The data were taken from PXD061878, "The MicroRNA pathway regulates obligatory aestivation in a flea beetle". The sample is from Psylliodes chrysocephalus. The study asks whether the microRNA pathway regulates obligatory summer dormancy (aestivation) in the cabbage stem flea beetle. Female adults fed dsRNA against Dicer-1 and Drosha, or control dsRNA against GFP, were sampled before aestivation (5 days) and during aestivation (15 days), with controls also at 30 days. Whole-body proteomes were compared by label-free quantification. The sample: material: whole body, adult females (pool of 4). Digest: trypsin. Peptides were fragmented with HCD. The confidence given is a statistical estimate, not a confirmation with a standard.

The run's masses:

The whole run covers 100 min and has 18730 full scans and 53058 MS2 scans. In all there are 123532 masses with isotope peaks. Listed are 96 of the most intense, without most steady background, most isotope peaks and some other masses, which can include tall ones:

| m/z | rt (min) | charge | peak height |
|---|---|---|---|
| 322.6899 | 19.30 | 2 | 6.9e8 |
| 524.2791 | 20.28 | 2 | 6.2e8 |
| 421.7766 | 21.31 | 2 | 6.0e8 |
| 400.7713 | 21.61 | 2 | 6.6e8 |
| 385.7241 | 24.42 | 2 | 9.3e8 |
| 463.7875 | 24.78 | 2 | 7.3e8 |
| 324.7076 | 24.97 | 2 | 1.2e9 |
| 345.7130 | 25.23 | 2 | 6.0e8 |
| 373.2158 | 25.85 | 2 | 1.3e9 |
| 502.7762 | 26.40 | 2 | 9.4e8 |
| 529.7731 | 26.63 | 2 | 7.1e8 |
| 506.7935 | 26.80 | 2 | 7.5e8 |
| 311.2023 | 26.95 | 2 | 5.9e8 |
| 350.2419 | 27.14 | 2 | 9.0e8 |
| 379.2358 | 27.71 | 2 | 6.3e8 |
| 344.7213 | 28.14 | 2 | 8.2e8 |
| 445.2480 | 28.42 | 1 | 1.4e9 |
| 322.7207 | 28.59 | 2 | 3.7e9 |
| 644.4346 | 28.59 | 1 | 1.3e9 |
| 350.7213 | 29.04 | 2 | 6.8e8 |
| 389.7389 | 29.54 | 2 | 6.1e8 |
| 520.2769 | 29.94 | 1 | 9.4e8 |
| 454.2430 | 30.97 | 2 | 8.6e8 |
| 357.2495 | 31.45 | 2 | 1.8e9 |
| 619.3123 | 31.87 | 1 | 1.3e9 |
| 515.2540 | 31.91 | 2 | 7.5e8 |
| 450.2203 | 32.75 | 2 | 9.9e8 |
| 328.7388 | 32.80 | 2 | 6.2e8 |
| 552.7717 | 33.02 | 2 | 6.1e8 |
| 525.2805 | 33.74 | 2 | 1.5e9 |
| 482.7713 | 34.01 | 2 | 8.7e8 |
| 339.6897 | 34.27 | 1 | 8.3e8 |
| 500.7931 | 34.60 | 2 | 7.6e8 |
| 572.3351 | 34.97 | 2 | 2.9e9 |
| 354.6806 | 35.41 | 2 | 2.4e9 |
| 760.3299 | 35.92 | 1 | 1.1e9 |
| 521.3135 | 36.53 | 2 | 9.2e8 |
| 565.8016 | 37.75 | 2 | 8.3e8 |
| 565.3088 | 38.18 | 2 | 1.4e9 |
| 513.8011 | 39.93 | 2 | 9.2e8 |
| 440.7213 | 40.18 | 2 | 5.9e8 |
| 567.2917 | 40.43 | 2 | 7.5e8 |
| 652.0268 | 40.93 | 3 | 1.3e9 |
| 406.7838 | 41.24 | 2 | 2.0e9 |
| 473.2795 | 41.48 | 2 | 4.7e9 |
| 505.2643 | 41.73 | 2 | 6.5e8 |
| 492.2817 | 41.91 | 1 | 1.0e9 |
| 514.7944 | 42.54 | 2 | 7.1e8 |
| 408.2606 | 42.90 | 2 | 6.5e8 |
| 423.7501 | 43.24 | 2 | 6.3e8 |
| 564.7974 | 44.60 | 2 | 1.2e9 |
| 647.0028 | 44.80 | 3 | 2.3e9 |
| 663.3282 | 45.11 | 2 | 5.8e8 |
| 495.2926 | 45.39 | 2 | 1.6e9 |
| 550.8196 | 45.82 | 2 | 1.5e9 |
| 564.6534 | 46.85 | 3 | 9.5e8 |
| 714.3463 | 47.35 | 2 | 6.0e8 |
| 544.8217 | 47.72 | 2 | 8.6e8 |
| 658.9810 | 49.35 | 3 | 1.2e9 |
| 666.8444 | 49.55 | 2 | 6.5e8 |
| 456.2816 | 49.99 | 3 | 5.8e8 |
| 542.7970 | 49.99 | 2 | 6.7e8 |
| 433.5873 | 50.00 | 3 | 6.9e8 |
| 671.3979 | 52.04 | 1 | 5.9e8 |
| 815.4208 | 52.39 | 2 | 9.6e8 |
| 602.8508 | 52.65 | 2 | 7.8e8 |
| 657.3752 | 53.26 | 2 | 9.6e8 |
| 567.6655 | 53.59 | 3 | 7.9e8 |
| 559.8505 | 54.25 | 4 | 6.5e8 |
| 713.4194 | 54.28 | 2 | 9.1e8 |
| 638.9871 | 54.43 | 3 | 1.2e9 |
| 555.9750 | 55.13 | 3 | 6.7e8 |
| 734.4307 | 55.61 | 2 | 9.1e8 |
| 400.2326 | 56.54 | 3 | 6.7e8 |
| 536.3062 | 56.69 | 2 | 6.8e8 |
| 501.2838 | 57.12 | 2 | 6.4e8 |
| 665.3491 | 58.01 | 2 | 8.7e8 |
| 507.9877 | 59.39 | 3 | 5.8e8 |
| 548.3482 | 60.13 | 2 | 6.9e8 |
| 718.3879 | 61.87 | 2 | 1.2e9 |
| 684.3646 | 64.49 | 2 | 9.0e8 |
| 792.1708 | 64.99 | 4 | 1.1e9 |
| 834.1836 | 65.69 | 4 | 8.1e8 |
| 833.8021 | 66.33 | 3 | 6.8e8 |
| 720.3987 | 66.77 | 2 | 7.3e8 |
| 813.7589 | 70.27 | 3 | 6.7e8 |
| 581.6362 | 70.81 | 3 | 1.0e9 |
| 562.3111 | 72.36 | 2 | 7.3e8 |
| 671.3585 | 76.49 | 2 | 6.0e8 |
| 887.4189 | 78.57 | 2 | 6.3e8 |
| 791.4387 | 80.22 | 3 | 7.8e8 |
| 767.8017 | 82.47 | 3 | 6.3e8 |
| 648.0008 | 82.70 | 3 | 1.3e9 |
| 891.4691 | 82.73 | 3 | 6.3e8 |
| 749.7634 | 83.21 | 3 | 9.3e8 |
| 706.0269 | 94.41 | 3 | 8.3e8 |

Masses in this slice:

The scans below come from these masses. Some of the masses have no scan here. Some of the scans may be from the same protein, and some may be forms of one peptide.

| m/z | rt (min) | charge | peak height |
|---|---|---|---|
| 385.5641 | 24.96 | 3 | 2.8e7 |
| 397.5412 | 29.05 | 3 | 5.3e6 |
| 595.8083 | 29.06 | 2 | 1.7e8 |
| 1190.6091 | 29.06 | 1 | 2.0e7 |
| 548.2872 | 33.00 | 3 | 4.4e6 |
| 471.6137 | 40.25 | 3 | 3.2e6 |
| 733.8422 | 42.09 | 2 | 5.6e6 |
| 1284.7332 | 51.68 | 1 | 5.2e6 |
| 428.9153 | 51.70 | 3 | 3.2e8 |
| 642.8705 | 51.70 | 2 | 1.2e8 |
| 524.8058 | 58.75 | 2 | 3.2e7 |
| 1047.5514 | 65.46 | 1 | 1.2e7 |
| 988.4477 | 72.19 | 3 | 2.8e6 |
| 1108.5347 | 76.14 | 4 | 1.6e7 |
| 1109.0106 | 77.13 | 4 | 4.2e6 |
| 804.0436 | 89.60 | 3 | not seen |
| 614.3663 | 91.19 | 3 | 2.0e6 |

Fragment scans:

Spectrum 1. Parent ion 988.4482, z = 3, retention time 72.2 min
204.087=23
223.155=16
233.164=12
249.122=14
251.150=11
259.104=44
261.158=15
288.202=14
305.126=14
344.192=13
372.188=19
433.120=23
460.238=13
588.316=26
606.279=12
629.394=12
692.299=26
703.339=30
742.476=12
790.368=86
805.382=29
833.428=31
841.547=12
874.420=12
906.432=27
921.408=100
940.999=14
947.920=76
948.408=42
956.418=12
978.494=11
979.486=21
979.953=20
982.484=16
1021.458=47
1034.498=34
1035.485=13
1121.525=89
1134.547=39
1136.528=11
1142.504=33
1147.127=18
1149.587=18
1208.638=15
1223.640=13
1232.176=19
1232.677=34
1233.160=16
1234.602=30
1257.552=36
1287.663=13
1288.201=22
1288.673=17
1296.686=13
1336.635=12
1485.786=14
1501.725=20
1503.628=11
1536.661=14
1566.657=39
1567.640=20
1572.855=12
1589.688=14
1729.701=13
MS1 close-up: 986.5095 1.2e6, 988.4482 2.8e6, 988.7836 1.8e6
Interpreted peaks:
- 288.20: y2
- 433.12: int. SDDD
- 588.32: y5
- 692.30: b5
- 703.34: y6
- 790.37: y7
- 805.38: b6
- 906.43: b7
- 921.41: y8
- 956.42: b16-H2O²⁺
- 1021.46: b8
- 1034.50: y9
- 1121.53: y10
- 1134.55: b9
- 1136.53: y20²⁺
- 1234.60: y11
- 1566.66: b13
- 1729.70: b14
Best match: REDYQLTDISDDDYLSLMSDNGELR
Confidence in the match: confident
Another precursor seems to contribute: NSGIQGLWNIGHLSPYQQQVLLQQIK [z=3] - b3 259.10, b4 372.19, y5 629.39, y6 742.48, y7 841.55

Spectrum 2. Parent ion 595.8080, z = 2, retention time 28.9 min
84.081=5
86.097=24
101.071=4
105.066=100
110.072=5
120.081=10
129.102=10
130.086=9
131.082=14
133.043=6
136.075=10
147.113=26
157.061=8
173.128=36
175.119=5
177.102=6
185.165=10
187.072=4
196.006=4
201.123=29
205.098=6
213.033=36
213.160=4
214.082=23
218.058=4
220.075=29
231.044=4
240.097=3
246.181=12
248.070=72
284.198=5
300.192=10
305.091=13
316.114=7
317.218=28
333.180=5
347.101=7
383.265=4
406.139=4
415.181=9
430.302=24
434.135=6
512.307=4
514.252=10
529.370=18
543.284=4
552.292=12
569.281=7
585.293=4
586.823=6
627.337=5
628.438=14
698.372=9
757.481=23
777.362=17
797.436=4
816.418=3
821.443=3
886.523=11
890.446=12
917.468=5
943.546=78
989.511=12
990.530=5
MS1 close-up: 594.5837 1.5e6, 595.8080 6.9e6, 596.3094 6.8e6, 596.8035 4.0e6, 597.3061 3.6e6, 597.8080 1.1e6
Interpreted peaks:
- 84.08: immonium K-NH3
- 86.10: immonium L/I
- 129.10: y1-H2O
- 130.09: y1-NH3
- 133.04: immonium C(cam)
- 147.11: y1
- 185.17: int. VI-CO
- 187.07: int. GE
- 213.16: int. VI
- 218.06: int. C(cam)G
- 220.08: a2
- 246.18: y2
- 248.07: b2
- 284.20: int. VIA
- 300.19: y3-NH3
- 305.09: b3
- 316.11: int. GEE
- 317.22: y3
- 347.10: int. C(cam)GE
- 383.27: int. VVIA
- 406.14: a4
- 415.18: int. GEEV
- 430.30: y4
- 434.14: b4
- 529.37: y5
- 543.28: y10-H2O²⁺
- 552.29: y10²⁺
- 628.44: y6
- 757.48: y7
- 886.52: y8
- 943.55: y9
Best match: SC(cam)GEEVVIAVK
Confidence in the match: confident

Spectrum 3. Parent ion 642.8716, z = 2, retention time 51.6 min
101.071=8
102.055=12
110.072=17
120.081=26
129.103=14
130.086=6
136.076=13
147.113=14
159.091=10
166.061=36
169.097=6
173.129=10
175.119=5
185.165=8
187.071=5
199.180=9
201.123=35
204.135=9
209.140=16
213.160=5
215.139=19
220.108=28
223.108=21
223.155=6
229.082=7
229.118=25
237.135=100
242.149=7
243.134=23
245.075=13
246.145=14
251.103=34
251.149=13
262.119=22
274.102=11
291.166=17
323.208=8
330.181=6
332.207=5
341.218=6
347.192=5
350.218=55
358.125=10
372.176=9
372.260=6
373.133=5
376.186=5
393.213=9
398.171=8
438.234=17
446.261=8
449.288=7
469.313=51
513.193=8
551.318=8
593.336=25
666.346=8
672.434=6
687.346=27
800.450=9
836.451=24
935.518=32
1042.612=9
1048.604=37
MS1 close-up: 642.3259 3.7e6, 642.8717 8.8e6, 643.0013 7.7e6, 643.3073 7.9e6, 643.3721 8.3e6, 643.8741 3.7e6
Interpreted peaks:
- 110.07: immonium H
- 120.08: immonium F
- 129.10: y1-H2O
- 130.09: y1-NH3
- 147.11: y1
- 185.17: int. LV-CO
- 201.12: int. ID-CO
- 204.14: y2
- 209.14: a2
- 213.16: int. LV
- 223.16: int. HL-CO
- 229.12: int. ID
- 237.14: b2
- 251.15: int. HL
- 291.17: y3
- 332.21: b3-H2O
- 350.22: b3
- 376.19: int. DIF
- 438.23: y4
- 449.29: b4
- 551.32: y5
- 593.34: y11²⁺
- 666.35: y6
- 836.45: y8
- 935.52: y9
- 1048.60: y10
Best match: VHLVGIDIFSGK
Confidence in the match: confident

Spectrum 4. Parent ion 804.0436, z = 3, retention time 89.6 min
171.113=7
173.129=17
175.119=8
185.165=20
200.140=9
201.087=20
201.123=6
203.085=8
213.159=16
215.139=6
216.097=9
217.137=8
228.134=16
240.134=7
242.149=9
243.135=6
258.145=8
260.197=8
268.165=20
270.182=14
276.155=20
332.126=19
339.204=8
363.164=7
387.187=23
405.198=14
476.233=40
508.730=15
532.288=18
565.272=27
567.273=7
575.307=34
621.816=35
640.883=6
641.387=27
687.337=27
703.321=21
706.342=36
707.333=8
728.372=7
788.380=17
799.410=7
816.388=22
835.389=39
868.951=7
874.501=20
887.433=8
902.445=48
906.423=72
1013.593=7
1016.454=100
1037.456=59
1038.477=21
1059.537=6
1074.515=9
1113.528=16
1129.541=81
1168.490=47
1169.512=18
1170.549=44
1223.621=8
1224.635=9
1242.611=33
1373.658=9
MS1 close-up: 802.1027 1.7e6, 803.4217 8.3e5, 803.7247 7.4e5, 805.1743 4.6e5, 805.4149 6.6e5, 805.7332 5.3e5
Interpreted peaks:
- 171.11: int. VA
- 201.09: int. EA
- 203.09: int. MA
- 215.14: int. EL-CO
- 243.14: int. EL
- 258.15: y2-H2O
- 276.16: y2
- 332.13: int. MAE
- 387.19: y3-H2O
- 405.20: y3
- 476.23: y4
- 575.31: y5
- 687.34: b6
- 706.34: y6
- 788.38: a7
- 816.39: b7
- 835.39: y7
- 906.42: y8
- 1016.45: b9
- 1037.46: y9
- 1129.54: b10
- 1168.49: y10
- 1224.64: b11-H2O
- 1242.61: b11
- 1373.66: b12
Best match: IPTDPYEAELLMMAEMVAEEK
Confidence in the match: confident

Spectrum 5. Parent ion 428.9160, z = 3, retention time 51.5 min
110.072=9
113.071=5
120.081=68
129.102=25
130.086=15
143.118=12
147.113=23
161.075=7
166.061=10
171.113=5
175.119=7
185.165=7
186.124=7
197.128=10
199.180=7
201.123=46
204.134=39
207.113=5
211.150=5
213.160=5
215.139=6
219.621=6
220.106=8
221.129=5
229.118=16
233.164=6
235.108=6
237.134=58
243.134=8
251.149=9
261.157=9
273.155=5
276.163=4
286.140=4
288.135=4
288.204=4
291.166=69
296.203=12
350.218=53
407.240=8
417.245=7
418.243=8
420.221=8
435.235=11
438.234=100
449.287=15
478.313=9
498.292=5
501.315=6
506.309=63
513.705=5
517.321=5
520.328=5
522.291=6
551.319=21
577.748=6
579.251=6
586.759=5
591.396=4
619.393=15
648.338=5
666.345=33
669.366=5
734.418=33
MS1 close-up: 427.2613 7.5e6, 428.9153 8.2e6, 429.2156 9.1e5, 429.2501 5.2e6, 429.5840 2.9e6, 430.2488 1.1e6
Same neutral mass as scan 3, at another charge and at about the same time. Recurring here: scan 3's b3, b4, y1, y2, y3, y4, y5 and y6.
Interpreted peaks:
- 110.07: immonium H
- 120.08: immonium F
- 129.10: y1-H2O
- 130.09: y1-NH3
- 143.12: int. GI-CO
- 147.11: y1
- 171.11: int. GI
- 185.17: int. LV-CO
- 186.12: y2-H2O
- 201.12: int. ID-CO
- 204.13: y2
- 207.11: int. FS-CO
- 213.16: int. LV
- 219.62: y4²⁺
- 229.12: int. ID
- 233.16: int. IF-CO
- 235.11: int. FS
- 237.13: b2
- 251.15: int. HL
- 261.16: int. IF
- 273.16: y3-H2O
- 276.16: y5²⁺
- 286.14: int. GID
- 291.17: y3
- 350.22: b3
- 407.24: int. HLVG
- 420.22: y4-H2O
- 438.23: y4
- 449.29: b4
- 478.31: a5
- 506.31: b5
- 551.32: y5
- 591.40: a6
- 619.39: b6
- 648.34: y6-H2O
- 666.35: y6
- 734.42: b7
Best match: VHLVGIDIFSGK
Confidence in the match: confident

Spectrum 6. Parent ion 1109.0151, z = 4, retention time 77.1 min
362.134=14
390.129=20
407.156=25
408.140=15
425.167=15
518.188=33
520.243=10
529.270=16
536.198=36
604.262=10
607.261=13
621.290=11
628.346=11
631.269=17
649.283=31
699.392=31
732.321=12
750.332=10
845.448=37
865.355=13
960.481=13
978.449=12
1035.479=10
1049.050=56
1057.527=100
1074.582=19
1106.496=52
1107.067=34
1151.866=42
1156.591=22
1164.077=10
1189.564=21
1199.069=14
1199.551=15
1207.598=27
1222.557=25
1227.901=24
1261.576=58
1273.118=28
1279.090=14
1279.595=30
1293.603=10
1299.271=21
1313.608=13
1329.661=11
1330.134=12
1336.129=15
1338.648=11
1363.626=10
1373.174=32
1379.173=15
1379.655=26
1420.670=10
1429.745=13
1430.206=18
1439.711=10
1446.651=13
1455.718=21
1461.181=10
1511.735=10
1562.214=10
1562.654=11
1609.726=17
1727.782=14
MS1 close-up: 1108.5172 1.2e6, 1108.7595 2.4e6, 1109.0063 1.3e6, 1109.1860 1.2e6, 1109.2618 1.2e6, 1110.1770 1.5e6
Interpreted peaks:
- 390.13: b3-H2O
- 407.16: int. DYQ
- 408.14: b3
- 518.19: b4-H2O
- 520.24: int. DYQL
- 529.27: y10²⁺
- 536.20: b4
- 621.29: a5
- 631.27: b5-H2O
- 649.28: b5
- 699.39: y13²⁺
- 732.32: b6-H2O
- 750.33: b6
- 845.45: y8
- 865.36: b7
- 960.48: y9
- 978.45: b8
- 1049.05: y19²⁺
- 1057.53: y10
- 1151.87: y31³⁺
- 1156.59: y11
- 1164.08: y21²⁺
- 1189.56: y32³⁺
- 1199.07: y22-NH3²⁺
- 1207.60: y22²⁺
- 1227.90: y33³⁺
- 1261.58: y34³⁺
- 1273.12: y23²⁺
- 1299.27: y35³⁺
- 1329.66: y24²⁺
- 1373.17: y25²⁺
- 1727.78: b30-NH3²⁺
Best match: EDYQLTDISDDDYLSLMSDN(deam)GELREDLKVPDGEVGSQLR via the M+2 peak
Confidence in the match: fairly confident

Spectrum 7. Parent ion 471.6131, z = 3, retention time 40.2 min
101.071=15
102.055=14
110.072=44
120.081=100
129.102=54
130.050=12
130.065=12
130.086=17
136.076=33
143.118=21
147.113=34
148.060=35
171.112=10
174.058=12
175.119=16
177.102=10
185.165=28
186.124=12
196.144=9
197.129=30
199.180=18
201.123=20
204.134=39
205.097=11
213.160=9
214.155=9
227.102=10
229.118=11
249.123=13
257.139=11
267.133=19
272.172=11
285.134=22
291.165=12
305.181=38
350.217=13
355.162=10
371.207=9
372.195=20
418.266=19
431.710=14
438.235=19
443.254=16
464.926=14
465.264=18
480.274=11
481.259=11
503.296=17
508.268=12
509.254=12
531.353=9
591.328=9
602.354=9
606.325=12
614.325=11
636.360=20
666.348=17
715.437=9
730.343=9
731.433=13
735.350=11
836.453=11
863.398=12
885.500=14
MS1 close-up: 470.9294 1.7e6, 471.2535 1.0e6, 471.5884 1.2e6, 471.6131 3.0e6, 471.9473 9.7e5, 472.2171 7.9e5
Compared with scan 3, this peptide measures about 128.09 Da heavier. Shared peaks include that scan's y1, y2, y3, y4, y6 and y8.
Interpreted peaks:
- 110.07: immonium H
- 120.08: immonium F
- 129.10: y1-H2O
- 130.09: y1-NH3
- 147.11: y1
- 186.12: y2-H2O
- 204.13: y2
- 291.17: y3
- 350.22: int. VHL
- 438.24: y4
- 666.35: y6
- 836.45: y8
Best match: KVHLVGIDIFSGK
Confidence in the match: confident

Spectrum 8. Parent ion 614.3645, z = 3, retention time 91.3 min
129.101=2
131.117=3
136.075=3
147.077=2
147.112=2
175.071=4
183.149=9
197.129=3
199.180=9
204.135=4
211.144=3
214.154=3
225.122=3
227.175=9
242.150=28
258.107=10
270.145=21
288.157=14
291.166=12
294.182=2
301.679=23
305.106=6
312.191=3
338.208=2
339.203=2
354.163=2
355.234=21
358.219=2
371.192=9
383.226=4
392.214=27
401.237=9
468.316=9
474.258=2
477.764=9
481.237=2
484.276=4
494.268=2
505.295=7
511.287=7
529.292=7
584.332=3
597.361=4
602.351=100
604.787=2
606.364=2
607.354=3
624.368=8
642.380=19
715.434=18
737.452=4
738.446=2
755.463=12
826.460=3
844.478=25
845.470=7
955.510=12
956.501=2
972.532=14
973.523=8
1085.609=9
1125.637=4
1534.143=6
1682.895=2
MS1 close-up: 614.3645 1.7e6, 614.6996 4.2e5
Interpreted peaks: no ion series assigned
Best match: no confident match
Seems to contain ions of: SSILQLLLQELPITSGK [z=3] - y1 147.11, b2 175.07, y2 204.14, b3 288.16, y3 291.17, y4 392.21, b4 401.24, y5 505.30, y6 602.35, b6 642.38, y7 715.43, b7 755.46, y8 844.48, y9 972.53

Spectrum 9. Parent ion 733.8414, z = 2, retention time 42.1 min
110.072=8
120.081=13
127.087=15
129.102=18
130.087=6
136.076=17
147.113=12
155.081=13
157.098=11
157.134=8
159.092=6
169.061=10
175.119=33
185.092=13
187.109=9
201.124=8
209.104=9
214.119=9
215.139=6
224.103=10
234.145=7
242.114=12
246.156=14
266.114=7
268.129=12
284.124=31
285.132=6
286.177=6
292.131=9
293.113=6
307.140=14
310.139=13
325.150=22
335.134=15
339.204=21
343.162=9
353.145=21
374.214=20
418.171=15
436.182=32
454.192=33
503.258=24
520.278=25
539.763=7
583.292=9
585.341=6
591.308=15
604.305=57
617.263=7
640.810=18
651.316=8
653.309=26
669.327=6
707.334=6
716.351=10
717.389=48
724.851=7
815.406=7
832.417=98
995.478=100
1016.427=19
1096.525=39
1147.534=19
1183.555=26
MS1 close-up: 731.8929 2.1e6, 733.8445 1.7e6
Interpreted peaks:
- 127.09: int. GP-CO
- 136.08: immonium Y
- 155.08: int. GP
- 157.10: int. PS-CO
- 169.06: b2-H2O
- 175.12: y1
- 185.09: int. PS
- 215.14: int. LT
- 224.10: int. GPS-H2O
- 242.11: int. GPS
- 246.16: y2
- 266.11: b3-H2O
- 284.12: b3
- 343.16: int. GPST
- 353.15: b4-H2O
- 374.21: y3
- 454.19: b5-H2O
- 503.26: y4
- 539.76: y9-H2O²⁺
- 604.31: y5
- 617.26: b6-H2O
- 640.81: y11²⁺
- 669.33: y12²⁺
- 717.39: y6
- 832.42: y7
- 995.48: y8
- 1096.53: y9
- 1183.56: y10
Best match: (ac)-SGPSTYDLTEQAR
Confidence in the match: confident

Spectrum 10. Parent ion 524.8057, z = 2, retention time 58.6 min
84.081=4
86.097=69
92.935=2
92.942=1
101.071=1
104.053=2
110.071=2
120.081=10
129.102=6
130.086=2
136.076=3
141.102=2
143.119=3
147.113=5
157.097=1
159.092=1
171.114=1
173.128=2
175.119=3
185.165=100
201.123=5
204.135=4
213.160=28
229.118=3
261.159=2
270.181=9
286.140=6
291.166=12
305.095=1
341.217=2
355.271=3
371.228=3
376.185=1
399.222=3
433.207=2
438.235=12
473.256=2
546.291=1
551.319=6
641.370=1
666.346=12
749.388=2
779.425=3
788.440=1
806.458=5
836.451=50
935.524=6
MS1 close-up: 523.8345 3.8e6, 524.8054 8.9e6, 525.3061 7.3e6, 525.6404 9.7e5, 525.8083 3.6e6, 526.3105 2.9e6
Relative to scan 5, the neutral mass is about 236.13 Da lighter. The peaks in common include scan 5's y1, y2, y3, y4, y5 and y6. Shifted by that mass: scan 5's b4 to 213.16 (b2 here), b5 to 270.18 (b3 here).
Interpreted peaks:
- 84.08: immonium K-NH3
- 86.10: immonium L/I
- 120.08: immonium F
- 129.10: y1-H2O
- 130.09: y1-NH3
- 143.12: int. GI-CO
- 147.11: y1
- 157.10: int. VG
- 171.11: int. GI
- 185.17: a2
- 201.12: int. ID-CO
- 204.14: y2
- 213.16: b2
- 229.12: int. ID
- 261.16: int. IF
- 270.18: b3
- 286.14: int. GID
- 291.17: y3
- 376.19: int. DIF
- 399.22: int. GIDI
- 438.24: y4
- 551.32: y5
- 666.35: y6
- 779.43: y7
- 836.45: y8
- 935.52: y9
Best match: LVGIDIFSGK
Confidence in the match: confident

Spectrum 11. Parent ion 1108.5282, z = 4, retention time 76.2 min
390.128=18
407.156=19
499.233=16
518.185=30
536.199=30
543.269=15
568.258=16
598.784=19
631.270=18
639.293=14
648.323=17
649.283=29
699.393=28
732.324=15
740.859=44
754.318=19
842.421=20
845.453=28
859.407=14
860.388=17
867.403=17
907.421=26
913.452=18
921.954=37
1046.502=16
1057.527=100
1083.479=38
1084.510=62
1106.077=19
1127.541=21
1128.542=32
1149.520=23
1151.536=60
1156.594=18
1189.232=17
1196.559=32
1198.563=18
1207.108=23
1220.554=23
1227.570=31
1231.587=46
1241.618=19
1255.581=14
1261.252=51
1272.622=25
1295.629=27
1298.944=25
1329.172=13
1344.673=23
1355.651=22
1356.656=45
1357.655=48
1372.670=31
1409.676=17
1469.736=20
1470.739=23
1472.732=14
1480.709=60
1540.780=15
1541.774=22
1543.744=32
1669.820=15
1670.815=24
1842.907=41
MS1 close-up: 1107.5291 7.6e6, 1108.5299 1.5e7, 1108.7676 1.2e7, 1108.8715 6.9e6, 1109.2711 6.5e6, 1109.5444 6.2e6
Interpreted peaks:
- 390.13: b3-H2O
- 407.16: int. DYQ
- 518.19: b4-H2O
- 536.20: b4
- 631.27: b5-H2O
- 649.28: b5
- 699.39: y13²⁺
- 732.32: b6-H2O
- 845.45: y8
- 1057.53: y10
- 1106.08: y20²⁺
- 1151.54: y31³⁺
- 1156.59: y11
- 1189.23: y32³⁺
- 1207.11: y22²⁺
- 1227.57: y33³⁺
- 1261.25: y34³⁺
- 1272.62: y23²⁺
- 1298.94: y35³⁺
- 1329.17: y24²⁺
- 1372.67: y25²⁺
Best match: EDYQLTDISDDDYLSLMSDNGELREDLKVPDGEVGSQLR via the M+1 peak
Confidence in the match: fairly confident

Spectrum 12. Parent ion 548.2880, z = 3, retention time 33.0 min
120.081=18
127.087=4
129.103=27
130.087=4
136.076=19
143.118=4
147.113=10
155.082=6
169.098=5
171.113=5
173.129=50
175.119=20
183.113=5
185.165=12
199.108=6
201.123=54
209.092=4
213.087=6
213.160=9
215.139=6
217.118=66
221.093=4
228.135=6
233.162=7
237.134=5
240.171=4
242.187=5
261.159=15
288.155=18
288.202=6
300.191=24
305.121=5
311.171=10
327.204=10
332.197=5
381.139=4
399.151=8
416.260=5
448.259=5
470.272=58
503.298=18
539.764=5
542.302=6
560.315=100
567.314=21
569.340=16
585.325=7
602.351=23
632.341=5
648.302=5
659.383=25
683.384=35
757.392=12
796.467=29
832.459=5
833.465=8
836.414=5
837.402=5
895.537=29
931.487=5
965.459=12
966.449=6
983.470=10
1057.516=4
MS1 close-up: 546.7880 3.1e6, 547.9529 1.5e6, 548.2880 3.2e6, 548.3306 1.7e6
Interpreted peaks:
- 175.12: y1
- 288.20: y2
- 399.15: int. PDGE
- 416.26: y3
- 503.30: y4
- 542.30: y5-H2O
- 560.32: y5
- 567.31: b5-H2O
- 585.33: b5
- 659.38: y6
- 836.41: b8-H2O
- 837.40: b8-NH3
- 965.46: b9-H2O
- 966.45: b9-NH3
- 983.47: b9
- 1057.52: y10
Best match: EDLKVPDGEVGSQLR via the M+1 peak
Confidence in the match: confident

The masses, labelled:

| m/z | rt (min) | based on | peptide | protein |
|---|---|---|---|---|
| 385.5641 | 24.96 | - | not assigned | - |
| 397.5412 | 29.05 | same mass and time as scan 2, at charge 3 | SC(cam)GEEVVIAVK | Eukaryotic translation initiation factor 5A (A0A9P0GHB2) |
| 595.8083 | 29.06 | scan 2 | SC(cam)GEEVVIAVK | Eukaryotic translation initiation factor 5A (A0A9P0GHB2) |
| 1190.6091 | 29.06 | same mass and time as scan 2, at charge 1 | SC(cam)GEEVVIAVK | Eukaryotic translation initiation factor 5A (A0A9P0GHB2) |
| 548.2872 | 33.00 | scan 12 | EDLKVPDGEVGSQLR via the M+1 peak | Eukaryotic translation initiation factor 5A (A0A9P0GHB2) |
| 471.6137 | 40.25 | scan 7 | KVHLVGIDIFSGK | Eukaryotic translation initiation factor 5A (A0A9P0GHB2) |
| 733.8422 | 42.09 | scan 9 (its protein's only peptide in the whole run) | (ac)-SGPSTYDLTEQAR | NADH dehydrogenase [ubiquinone] 1 beta subcomplex subunit 4 (A0A9P0CWG0) (rests on one peptide) |
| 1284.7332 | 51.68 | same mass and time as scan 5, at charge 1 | VHLVGIDIFSGK | Eukaryotic translation initiation factor 5A (A0A9P0GHB2) |
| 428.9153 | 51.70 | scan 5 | VHLVGIDIFSGK | Eukaryotic translation initiation factor 5A (A0A9P0GHB2) |
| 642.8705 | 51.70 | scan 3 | VHLVGIDIFSGK | Eukaryotic translation initiation factor 5A (A0A9P0GHB2) |
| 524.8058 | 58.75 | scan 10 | LVGIDIFSGK | Eukaryotic translation initiation factor 5A (A0A9P0GHB2) |
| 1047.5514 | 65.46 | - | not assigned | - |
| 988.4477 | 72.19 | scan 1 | REDYQLTDISDDDYLSLMSDNGELR | Eukaryotic translation initiation factor 5A (A0A9P0GHB2) |
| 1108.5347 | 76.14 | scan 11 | EDYQLTDISDDDYLSLMSDNGELREDLKVPDGEVGSQLR via the M+1 peak | Eukaryotic translation initiation factor 5A (A0A9P0GHB2) |
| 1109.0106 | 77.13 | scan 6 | EDYQLTDISDDDYLSLMSDN(deam)GELREDLKVPDGEVGSQLR via the M+2 peak | Eukaryotic translation initiation factor 5A (A0A9P0GHB2) |
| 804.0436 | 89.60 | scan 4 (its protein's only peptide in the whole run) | IPTDPYEAELLMMAEMVAEEK | TRASH domain-containing protein (A0A9P0CKM9) (rests on one peptide) |
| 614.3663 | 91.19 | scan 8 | not assigned | - |

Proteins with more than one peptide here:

- Scans 1, 2, 3, 5, 6, 7, 10, 11 and 12: 7 peptides of Eukaryotic translation initiation factor 5A (PSYICH_LOCUS9746, A0A9P0GHB2). These scans cover residues 58-70, 89-128 and 144-154 of its 161 residues.